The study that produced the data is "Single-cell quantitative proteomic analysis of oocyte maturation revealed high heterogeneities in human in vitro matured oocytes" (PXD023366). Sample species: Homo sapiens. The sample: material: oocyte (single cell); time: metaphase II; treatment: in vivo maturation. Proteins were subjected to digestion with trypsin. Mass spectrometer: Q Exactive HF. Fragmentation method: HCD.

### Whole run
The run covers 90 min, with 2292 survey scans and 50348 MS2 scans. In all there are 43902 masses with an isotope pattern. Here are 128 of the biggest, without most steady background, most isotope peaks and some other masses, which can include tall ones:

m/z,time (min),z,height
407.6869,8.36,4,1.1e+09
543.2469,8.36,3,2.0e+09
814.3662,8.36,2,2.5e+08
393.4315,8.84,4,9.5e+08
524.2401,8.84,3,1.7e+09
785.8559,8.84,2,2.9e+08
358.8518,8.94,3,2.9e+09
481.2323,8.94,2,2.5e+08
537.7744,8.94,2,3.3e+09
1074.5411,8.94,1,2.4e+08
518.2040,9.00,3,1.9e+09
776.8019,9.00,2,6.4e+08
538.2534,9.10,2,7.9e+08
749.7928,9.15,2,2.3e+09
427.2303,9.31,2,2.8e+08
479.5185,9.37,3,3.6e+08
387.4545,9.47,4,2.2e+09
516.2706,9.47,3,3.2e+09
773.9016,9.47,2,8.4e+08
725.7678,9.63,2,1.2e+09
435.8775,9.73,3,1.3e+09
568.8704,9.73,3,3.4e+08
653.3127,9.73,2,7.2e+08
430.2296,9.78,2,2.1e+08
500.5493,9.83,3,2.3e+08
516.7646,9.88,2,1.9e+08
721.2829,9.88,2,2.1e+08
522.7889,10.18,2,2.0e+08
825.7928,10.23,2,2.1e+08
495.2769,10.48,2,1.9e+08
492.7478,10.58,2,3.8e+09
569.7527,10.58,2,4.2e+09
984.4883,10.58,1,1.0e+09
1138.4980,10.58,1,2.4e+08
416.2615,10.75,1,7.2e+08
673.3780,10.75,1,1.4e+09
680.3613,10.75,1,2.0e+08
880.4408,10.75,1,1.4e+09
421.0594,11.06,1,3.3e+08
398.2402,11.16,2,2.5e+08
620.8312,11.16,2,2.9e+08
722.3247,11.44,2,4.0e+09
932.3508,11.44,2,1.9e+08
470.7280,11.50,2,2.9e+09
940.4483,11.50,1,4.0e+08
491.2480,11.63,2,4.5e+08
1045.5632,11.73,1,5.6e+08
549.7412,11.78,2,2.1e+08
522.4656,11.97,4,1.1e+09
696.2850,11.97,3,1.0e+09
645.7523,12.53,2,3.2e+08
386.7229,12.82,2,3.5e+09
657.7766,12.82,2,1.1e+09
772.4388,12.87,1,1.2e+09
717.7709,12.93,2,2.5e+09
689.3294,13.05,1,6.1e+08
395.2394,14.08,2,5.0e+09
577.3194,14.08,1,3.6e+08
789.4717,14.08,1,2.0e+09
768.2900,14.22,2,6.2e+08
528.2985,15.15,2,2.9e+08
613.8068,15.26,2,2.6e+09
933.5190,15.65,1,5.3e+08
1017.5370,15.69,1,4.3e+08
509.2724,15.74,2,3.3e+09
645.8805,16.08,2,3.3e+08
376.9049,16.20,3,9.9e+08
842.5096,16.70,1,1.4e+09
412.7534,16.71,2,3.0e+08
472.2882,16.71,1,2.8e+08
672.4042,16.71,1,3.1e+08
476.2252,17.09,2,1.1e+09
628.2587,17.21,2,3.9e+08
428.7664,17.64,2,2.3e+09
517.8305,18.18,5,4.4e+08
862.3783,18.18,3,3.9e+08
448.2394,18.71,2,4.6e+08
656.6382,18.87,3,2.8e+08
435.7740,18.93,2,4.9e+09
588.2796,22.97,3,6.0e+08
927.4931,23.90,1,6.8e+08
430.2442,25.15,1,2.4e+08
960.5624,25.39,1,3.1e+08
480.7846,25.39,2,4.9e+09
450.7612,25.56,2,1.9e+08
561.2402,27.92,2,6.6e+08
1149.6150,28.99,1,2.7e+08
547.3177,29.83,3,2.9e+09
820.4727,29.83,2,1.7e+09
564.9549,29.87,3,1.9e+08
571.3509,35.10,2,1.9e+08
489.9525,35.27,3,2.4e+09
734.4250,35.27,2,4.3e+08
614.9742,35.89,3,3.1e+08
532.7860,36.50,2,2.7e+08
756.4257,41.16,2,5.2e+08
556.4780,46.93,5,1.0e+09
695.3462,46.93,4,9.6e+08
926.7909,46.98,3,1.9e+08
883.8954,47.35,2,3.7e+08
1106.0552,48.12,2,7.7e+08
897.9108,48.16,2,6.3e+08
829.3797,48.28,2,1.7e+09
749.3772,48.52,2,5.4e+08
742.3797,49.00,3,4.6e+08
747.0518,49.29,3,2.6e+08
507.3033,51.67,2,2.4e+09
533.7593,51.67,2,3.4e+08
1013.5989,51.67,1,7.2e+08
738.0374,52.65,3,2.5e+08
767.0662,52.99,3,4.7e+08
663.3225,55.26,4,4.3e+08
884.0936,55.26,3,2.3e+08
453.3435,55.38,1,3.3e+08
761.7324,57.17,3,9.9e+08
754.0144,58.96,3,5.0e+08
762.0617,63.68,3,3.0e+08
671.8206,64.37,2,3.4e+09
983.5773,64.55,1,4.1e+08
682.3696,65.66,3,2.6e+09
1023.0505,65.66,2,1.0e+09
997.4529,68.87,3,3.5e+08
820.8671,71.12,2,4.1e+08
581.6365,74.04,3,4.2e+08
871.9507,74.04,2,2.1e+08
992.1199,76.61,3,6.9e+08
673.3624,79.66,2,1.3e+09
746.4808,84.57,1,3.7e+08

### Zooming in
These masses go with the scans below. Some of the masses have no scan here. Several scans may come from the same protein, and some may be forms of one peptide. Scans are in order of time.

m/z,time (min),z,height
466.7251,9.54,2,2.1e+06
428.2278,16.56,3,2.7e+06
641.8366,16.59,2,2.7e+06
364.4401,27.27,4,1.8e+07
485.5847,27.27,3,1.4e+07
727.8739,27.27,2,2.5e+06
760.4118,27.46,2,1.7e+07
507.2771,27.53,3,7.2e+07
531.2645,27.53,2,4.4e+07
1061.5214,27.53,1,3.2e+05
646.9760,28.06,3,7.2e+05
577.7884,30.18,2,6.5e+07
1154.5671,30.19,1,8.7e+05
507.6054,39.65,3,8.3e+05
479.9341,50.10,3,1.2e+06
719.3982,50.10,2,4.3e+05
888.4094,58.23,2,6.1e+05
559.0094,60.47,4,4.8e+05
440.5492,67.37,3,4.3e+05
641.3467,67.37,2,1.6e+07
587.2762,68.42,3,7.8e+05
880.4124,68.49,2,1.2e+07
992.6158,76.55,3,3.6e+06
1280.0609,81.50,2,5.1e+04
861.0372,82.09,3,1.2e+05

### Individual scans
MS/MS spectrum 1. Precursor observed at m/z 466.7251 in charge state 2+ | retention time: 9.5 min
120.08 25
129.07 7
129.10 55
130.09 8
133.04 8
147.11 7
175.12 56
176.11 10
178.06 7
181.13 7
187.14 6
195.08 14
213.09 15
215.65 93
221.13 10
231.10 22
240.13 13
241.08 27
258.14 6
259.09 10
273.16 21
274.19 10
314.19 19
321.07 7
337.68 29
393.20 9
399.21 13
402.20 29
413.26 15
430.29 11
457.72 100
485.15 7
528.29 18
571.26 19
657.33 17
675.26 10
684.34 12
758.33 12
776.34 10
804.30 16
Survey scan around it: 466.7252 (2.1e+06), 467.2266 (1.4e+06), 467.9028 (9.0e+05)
Peptide candidates:
- EEEDVRR - high
Peak labels: precursor-H2O++ (457.72); y1 (175.12); y5++ (337.68); y6++ (402.20); b2-H2O (241.08); a2 (231.10); y4++ (273.16); y2-NH3 (314.19); y4-NH3 (528.29); y5-NH3 (657.33); y3-NH3 (413.26); b6 (758.33); y3 (430.29); b2 (259.09); y6-H2O++ (393.20); b4-H2O (485.15)

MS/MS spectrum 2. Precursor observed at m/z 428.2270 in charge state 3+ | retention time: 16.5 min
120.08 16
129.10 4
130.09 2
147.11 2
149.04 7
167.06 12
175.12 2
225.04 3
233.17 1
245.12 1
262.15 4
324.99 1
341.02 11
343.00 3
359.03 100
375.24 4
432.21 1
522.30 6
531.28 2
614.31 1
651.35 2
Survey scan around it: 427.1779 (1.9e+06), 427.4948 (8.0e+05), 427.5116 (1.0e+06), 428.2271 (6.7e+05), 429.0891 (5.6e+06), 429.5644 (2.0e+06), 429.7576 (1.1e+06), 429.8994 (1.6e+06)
Peptide candidates:
- KESSVTEFISR - high
Peak labels: immonium F (120.08); y4 (522.30); y3 (375.24); y2 (262.15); y1 (175.12); y5 (651.35); b5 (531.28); b4 (432.21); b6-H2O (614.31); y2-NH3 (245.12)

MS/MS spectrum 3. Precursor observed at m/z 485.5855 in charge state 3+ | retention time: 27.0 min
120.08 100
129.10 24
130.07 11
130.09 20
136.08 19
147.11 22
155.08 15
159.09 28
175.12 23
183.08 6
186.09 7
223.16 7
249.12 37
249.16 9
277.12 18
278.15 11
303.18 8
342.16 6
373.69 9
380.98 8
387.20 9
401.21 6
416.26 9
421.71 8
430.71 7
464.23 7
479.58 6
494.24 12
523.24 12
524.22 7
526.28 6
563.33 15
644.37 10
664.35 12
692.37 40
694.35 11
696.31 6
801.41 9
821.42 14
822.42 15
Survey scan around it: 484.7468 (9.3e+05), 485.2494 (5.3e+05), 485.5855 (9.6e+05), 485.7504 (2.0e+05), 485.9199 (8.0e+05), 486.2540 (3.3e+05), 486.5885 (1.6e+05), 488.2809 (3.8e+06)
Peptide candidates:
- QAGFHIHSLWMK - high
Peak labels: immonium F (120.08); immonium W (159.09); y1-H2O (129.10); y1 (147.11); y1-NH3 (130.09); b5-H2O (523.24); y5 (664.35); y2 (278.15); y6 (801.41); b7-H2O++ (387.20); b8-H2O++ (430.71); b5-NH3 (524.22); y3 (464.23); precursor-H2O+++ (479.58); b2-NH3 (183.08); y6++ (401.21); y8++ (526.28); GFH internal (342.16)
Probably mixed in: FEEFLQR [z=2] - y1 (175.12); b2 (277.12); y2 (303.18); y3 (416.26); y4 (563.33); y5 (692.37); y6 (821.42)

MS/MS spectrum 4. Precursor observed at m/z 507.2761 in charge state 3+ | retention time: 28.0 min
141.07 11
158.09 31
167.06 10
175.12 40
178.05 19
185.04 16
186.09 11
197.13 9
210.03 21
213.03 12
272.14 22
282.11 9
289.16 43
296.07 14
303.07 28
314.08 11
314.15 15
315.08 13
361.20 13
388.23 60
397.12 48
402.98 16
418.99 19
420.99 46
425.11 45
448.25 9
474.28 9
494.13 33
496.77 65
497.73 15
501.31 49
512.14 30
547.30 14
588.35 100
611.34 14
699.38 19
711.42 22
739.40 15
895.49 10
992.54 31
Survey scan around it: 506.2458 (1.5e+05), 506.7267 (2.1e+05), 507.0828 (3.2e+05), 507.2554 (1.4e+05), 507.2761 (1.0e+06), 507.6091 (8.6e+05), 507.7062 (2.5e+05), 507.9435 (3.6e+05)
Peptide candidates:
- NAQITPGVQHLWR - high
Peak labels: y8++ (496.77); y1 (175.12); a2 (158.09); y8 (992.54); y5 (739.40); b3 (314.15); y9++ (547.30); y4 (611.34); y2 (361.20); b2 (186.09); y7 (895.49); y7++ (448.25); y3 (474.28)

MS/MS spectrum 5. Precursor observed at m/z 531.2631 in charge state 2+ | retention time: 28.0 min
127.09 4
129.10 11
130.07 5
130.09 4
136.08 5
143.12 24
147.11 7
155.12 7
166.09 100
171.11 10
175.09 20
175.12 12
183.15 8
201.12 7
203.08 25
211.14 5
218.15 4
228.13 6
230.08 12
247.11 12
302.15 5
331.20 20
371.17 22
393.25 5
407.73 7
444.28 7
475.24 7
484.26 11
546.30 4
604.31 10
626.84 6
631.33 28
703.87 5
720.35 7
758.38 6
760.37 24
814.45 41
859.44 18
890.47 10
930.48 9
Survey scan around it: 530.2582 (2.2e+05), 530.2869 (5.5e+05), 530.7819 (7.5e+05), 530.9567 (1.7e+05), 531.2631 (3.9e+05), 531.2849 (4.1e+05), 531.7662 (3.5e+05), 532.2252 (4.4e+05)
Peptide candidates:
- MAVEGVWNR - high
Peak labels: y5 (631.33); b2 (203.08); y6 (760.37); a2 (175.09); y7 (859.44); y1 (175.12); y8 (930.48); y3 (475.24); b3 (302.15)

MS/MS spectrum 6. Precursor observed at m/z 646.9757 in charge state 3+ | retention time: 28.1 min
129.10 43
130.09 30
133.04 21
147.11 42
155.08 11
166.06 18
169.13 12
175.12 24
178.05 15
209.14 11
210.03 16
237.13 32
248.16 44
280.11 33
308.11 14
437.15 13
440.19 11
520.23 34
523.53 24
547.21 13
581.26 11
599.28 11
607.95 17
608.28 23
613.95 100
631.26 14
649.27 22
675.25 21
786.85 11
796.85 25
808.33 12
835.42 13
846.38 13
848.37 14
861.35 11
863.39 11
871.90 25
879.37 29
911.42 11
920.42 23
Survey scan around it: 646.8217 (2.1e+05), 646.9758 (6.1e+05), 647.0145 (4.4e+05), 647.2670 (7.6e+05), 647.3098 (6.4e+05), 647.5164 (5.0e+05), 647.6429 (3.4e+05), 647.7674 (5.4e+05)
Peptide candidates:
- VPGISQAVQQDSATAAETK + a calcium ion in place of two protons (+37.947 Da) (site open) - low
Peak labels: y18+++ (613.95); y2 (248.16); y1-H2O (129.10); y1 (147.11); y1-NH3 (130.09); y17++ (871.90); y18++ (920.42); a2 (169.13); y15++ (786.85); y18-H2O++ (911.42); y17-NH3++ (863.39)

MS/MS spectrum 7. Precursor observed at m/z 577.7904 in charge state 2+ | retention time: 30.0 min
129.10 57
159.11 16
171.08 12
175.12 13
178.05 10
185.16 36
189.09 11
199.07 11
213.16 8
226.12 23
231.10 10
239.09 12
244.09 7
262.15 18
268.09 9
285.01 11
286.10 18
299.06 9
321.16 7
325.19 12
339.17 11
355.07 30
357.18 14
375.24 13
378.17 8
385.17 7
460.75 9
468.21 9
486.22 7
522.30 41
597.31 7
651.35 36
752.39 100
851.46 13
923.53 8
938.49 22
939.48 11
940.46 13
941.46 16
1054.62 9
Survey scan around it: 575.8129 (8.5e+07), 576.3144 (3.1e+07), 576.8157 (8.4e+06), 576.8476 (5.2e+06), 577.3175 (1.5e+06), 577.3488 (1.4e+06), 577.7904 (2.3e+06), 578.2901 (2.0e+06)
Against scan 2, this peptide measures about 128.09 Da lighter. The peaks in common include scan 2's y1, y2, y3, y4 and y5.
Peptide candidates:
- ESSVTEFISR - high
Peak labels: y6 (752.39); y4 (522.30); y5 (651.35); y8 (938.49); b3-H2O (286.10); y2 (262.15); y3 (375.24); y7 (851.46); y1 (175.12); b2-H2O (199.07); a2 (189.09); TE internal (231.10); y8-H2O++ (460.75); TEF internal (378.17); b5-H2O (486.22); b4-H2O (385.17)

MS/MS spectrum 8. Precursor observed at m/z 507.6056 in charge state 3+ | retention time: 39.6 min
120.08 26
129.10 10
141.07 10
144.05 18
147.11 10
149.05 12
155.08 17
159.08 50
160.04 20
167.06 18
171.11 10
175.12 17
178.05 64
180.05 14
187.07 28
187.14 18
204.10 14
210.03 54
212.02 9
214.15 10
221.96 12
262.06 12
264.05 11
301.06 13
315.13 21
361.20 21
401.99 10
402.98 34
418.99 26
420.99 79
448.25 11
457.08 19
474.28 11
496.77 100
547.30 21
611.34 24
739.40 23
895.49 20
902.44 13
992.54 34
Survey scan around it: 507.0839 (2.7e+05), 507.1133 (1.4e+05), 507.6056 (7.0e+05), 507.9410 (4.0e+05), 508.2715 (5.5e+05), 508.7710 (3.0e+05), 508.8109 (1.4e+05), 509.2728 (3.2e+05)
Against scan 4, the neutral mass is about 0.99 Da heavier. Shared peaks include that scan's y3, y4, y5, y7, y7++, y8, y8++ and y9++. Moved by the same mass: that scan's b2 to 187.07, b3 to 315.13.
Peptide candidates:
- N[Deamidated]AQITPGVQHLWR - high
Peak labels: y8++ (496.77); a2 (159.08); y8 (992.54); b2 (187.07); y4 (611.34); y5 (739.40); y2 (361.20); b3 (315.13); y9++ (547.30); y7 (895.49); y1 (175.12); PG internal (155.08); y3 (474.28); y7++ (448.25)

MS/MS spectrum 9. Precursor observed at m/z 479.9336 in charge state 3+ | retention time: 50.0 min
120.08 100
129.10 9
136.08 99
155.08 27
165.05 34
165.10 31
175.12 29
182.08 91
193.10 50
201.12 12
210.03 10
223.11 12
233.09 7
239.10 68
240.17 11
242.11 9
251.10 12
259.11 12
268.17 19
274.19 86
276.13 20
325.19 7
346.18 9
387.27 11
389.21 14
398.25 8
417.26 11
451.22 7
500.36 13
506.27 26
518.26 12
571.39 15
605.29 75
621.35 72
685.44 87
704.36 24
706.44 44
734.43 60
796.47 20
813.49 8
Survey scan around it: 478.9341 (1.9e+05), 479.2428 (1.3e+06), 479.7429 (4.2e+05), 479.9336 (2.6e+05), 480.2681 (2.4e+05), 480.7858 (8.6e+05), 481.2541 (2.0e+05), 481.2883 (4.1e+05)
Peptide candidates:
- RFLFGLVSEDVR - high
Peak labels: immonium F (120.08); y2 (274.19); y5 (605.29); b5 (621.35); b6 (734.43); a6 (706.44); y1 (175.12); y6 (704.36); y3 (389.21); y4 (518.26); b3 (417.26)
Probably mixed in: FQNALLVR [z=2] - b2 (276.13); y3 (387.27); y4 (500.36); y5 (571.39); y6 (685.44); y7 (813.49)

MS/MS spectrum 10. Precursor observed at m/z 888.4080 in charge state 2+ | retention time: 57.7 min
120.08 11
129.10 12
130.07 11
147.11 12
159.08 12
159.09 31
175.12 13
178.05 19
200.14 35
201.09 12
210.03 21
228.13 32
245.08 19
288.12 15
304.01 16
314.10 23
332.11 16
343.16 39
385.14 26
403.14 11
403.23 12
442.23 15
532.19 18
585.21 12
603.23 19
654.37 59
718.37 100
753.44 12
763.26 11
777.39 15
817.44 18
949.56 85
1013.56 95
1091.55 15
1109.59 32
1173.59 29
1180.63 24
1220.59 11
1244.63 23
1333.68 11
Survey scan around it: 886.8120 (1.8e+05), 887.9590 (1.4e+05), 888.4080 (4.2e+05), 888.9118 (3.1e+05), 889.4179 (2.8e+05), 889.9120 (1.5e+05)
Peptide candidates:
- DESAEAC[Carbamidomethyl]PVVPLWM[Oxidation]R - high
Peak labels: y5 (718.37); y8 (1013.56); y8-CH4SO (949.56); y5-CH4SO (654.37); y9-CH4SO (1109.59); immonium W (159.09); y9 (1173.59); b4-H2O (385.14); y10-CH4SO (1180.63); b3-H2O (314.10); y10 (1244.63); b6 (603.23); b2 (245.08); y6 (817.44); b5 (532.19); b3 (332.11); ESA internal (288.12); y1 (175.12); SA internal (159.08); y6-CH4SO (753.44); AE internal (201.09); b6-H2O (585.21); b7 (763.26); b4 (403.14)

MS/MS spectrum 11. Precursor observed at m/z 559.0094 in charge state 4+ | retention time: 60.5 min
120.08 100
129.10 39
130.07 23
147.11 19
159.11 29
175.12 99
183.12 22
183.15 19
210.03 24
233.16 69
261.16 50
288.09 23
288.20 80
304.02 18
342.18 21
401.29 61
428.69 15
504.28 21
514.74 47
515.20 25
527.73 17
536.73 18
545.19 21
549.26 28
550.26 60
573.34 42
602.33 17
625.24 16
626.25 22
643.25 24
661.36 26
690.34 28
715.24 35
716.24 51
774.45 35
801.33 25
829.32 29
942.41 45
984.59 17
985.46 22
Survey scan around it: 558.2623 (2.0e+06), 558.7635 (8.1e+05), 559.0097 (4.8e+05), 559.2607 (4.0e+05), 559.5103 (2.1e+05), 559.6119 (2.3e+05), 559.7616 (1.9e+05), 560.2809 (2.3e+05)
Peptide candidates:
- KSVFDGDDLMVQGLGESELR, carrying a calcium ion in place of two protons (+37.947 Da) at an undetermined site - low
Peak labels: immonium F (120.08); y1 (175.12); y2 (288.20); y6 (690.34); y4 (504.28)

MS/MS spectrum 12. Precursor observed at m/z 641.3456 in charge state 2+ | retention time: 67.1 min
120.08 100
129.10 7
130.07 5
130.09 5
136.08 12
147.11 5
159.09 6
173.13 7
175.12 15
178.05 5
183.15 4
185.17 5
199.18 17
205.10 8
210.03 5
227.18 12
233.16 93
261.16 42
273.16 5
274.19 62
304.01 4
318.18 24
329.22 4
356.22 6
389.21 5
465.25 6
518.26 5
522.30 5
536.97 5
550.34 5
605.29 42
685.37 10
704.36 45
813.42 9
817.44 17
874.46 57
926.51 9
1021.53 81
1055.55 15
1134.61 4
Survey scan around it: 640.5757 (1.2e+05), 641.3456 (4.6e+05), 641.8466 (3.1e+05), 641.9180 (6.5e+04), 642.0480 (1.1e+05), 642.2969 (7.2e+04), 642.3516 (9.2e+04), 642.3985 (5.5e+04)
Relative to scan 9, this peptide measures about 156.10 Da lighter. Shared peaks include scan 9's y1, y2, y3, y4, y5 and y6. Moved by the same mass: that scan's b3 to 261.16 (b2 here), b5 to 465.25 (b4 here).
Peptide candidates:
- FLFGLVSEDVR - high
Peak labels: immonium F (120.08); a2 (233.16); y9 (1021.53); y2 (274.19); y8 (874.46); y6 (704.36); b2 (261.16); y5 (605.29); LFG internal (318.18); y7 (817.44); y1 (175.12); FG internal (205.10); b4 (465.25); y4 (518.26); y3 (389.21); y10 (1134.61)

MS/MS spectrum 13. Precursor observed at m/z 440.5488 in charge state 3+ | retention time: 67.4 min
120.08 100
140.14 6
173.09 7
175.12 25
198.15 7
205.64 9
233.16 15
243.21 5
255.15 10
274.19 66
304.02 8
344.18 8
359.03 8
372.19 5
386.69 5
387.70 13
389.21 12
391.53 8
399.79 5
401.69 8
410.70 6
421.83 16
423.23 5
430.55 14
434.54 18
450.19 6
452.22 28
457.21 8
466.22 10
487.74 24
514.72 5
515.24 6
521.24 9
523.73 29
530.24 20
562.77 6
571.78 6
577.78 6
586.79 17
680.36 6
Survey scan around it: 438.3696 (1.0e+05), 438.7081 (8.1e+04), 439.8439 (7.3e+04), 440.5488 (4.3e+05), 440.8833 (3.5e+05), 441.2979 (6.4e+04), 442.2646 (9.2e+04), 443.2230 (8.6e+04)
Against scan 12, this peptide measures about 37.95 Da heavier. The peaks in common include that scan's y1, y2 and y3.
Peptide candidates:
- FLFGLVSEDVR with a calcium ion in place of two protons (+37.947 Da); the site is not settled - fairly high
Peak labels: immonium F (120.08); y2 (274.19); y1 (175.12); y9++ (530.24); precursor-H2O+++ (434.54); y10++ (586.79); a2 (233.16); y3 (389.21); y9-H2O++ (521.24); y10+++ (391.53); y10-H2O++ (577.78); y3-NH3 (372.19)

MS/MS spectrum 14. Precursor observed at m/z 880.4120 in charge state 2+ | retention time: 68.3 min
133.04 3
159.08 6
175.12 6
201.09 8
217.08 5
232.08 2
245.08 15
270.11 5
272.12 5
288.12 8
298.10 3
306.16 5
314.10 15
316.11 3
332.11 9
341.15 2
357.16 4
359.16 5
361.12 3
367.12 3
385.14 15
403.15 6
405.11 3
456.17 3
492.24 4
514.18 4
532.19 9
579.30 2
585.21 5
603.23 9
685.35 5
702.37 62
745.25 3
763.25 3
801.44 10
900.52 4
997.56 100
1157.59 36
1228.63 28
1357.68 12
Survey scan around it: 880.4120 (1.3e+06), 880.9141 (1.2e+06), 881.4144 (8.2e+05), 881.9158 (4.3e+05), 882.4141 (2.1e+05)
Relative to scan 10, this peptide measures about 15.99 Da lighter. The peaks in common include that scan's b2, b3, b4, b5, b6, b7 and y1. Shifted by that mass: that scan's y5 to 702.37, y6 to 801.44, y8 to 997.56, y9 to 1157.59, y10 to 1228.63.
Peptide candidates:
- DESAEAC[Carbamidomethyl]PVVPLWMR - high
Peak labels: y8 (997.56); y5 (702.37); y9 (1157.59); y10 (1228.63); b4-H2O (385.14); b3-H2O (314.10); b2 (245.08); y11 (1357.68); y6 (801.44); b3 (332.11); b6 (603.23); b5 (532.19); ESA internal (288.12); AE internal (201.09); y1 (175.12); SA internal (159.08); b4 (403.15); SAEA internal (359.16); b6-H2O (585.21); y2 (306.16); a2 (217.08); AEA internal (272.12); y5-NH3 (685.35); ESA-H2O internal (270.11); b5-H2O (514.18); C[Carbamidomethyl]PV internal (357.16); y7 (900.52); y3 (492.24); immonium C(cam) (133.04); b7-H2O (745.25); b7 (763.25); EAC[Carbamidomethyl] internal (361.12); y9++ (579.30); AC[Carbamidomethyl] internal (232.08)

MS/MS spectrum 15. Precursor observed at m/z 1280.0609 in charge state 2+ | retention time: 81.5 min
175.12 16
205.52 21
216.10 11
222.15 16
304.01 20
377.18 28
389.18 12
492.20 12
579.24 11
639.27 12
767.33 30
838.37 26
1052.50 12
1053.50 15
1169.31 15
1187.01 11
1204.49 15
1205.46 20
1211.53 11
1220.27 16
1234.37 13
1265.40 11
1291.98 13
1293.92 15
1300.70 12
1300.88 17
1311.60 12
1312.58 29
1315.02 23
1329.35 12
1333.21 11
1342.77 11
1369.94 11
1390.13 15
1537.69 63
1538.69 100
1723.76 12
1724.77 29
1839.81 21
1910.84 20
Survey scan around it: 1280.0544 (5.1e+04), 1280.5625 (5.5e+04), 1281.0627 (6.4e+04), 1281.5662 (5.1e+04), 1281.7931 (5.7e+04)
Peptide candidates:
- SFENTAADWPEMQTLAGAFDSDR - high
Peak labels: y14 iso1 (1538.69); y14 (1537.69); y7 (767.33); y3 (377.18); y8 (838.37); y1 (175.12); y10 iso1 (1053.50); y12 (1311.60); y5 (639.27); y15 (1723.76); y10 (1052.50); y4 (492.20); b5 (579.24)

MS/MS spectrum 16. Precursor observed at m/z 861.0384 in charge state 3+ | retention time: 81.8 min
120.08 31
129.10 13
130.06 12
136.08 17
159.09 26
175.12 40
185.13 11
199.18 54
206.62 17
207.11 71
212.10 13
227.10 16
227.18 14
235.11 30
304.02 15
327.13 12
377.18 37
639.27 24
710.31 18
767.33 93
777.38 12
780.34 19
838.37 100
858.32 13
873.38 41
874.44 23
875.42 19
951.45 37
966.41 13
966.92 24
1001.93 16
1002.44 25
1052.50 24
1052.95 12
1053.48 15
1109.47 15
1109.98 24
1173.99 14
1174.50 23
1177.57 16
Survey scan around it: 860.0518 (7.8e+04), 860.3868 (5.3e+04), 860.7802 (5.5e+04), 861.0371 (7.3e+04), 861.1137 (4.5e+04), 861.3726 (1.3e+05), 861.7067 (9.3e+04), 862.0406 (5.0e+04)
Relative to scan 15, this peptide measures about 21.99 Da heavier. Recurring here: that scan's y1, y3, y5, y7, y8 and y10.
Peptide candidates:
- SFENTAADWPEMQTLAGAFDSDR and a sodium ion in place of a proton (+21.982 Da), position not fixed by the fragments - fairly high
Peak labels: y8 (838.37); y7 (767.33); a2 (207.11); y1 (175.12); y9 (951.45); y3 (377.18); immonium F (120.08); b2 (235.11); immonium W (159.09); y18++ iso1 (1002.44); y5 (639.27); y10 (1052.50); y20++ iso1 (1109.98); y17++ iso1 (966.92); y6 (710.31); PE internal (227.10); y18++ (1001.93); y20++ (1109.47); y21++ (1173.99); b8 (858.32); y17++ (966.41); LA internal (185.13)

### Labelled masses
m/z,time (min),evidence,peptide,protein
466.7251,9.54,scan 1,EEEDVRR,NLRP5
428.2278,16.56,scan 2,KESSVTEFISR,NLRP5
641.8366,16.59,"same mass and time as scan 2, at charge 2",KESSVTEFISR,NLRP5
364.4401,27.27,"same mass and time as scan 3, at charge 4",QAGFHIHSLWMK,NLRP5
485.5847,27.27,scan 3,QAGFHIHSLWMK,NLRP5
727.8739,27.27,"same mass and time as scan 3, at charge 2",QAGFHIHSLWMK,NLRP5
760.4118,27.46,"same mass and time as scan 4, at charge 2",NAQITPGVQHLWR,NLRP5
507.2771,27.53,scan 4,NAQITPGVQHLWR,NLRP5
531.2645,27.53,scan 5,MAVEGVWNR,NLRP5
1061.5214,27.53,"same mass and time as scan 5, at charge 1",MAVEGVWNR,NLRP5
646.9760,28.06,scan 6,VPGISQAVQQDSATAAETK with a calcium ion in place of two protons (+37.947 Da) (unlocalised) (only a guess),"NLRP5, if the peptide is right"
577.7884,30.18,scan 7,ESSVTEFISR,NLRP5
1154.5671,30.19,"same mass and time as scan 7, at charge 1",ESSVTEFISR,NLRP5
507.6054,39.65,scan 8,N[Deamidated]AQITPGVQHLWR,NLRP5
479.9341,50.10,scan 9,RFLFGLVSEDVR,NLRP5
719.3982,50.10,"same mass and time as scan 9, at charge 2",RFLFGLVSEDVR,NLRP5
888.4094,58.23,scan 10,DESAEAC[Carbamidomethyl]PVVPLWM[Oxidation]R,NLRP5
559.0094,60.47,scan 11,KSVFDGDDLMVQGLGESELR with a calcium ion in place of two protons (+37.947 Da) (unlocalised) (only a guess),"NLRP5, if the peptide is right"
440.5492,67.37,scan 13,"FLFGLVSEDVR plus a calcium ion in place of two protons (+37.947 Da), site not determined",NLRP5
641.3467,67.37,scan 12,FLFGLVSEDVR,NLRP5
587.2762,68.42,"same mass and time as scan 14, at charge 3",DESAEAC[Carbamidomethyl]PVVPLWMR,NLRP5
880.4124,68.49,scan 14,DESAEAC[Carbamidomethyl]PVVPLWMR,NLRP5
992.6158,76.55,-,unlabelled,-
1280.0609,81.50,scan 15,SFENTAADWPEMQTLAGAFDSDR,NLRP5
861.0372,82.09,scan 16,SFENTAADWPEMQTLAGAFDSDR with a sodium ion in place of a proton (+21.982 Da); the site is not settled,NLRP5

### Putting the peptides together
- Scans 1, 2, 3, 4, 5, 7, 8, 9, 10, 12, 13, 14, 15 and 16: 10 peptides of NACHT, LRR and PYD domains-containing protein 5 (NLRP5, P59047). These scans cover residues 245-274, 328-338, 534-542, 623-646, 747-761 and 819-831 of its 1200 residues. Scans 6 and 11 may belong here too.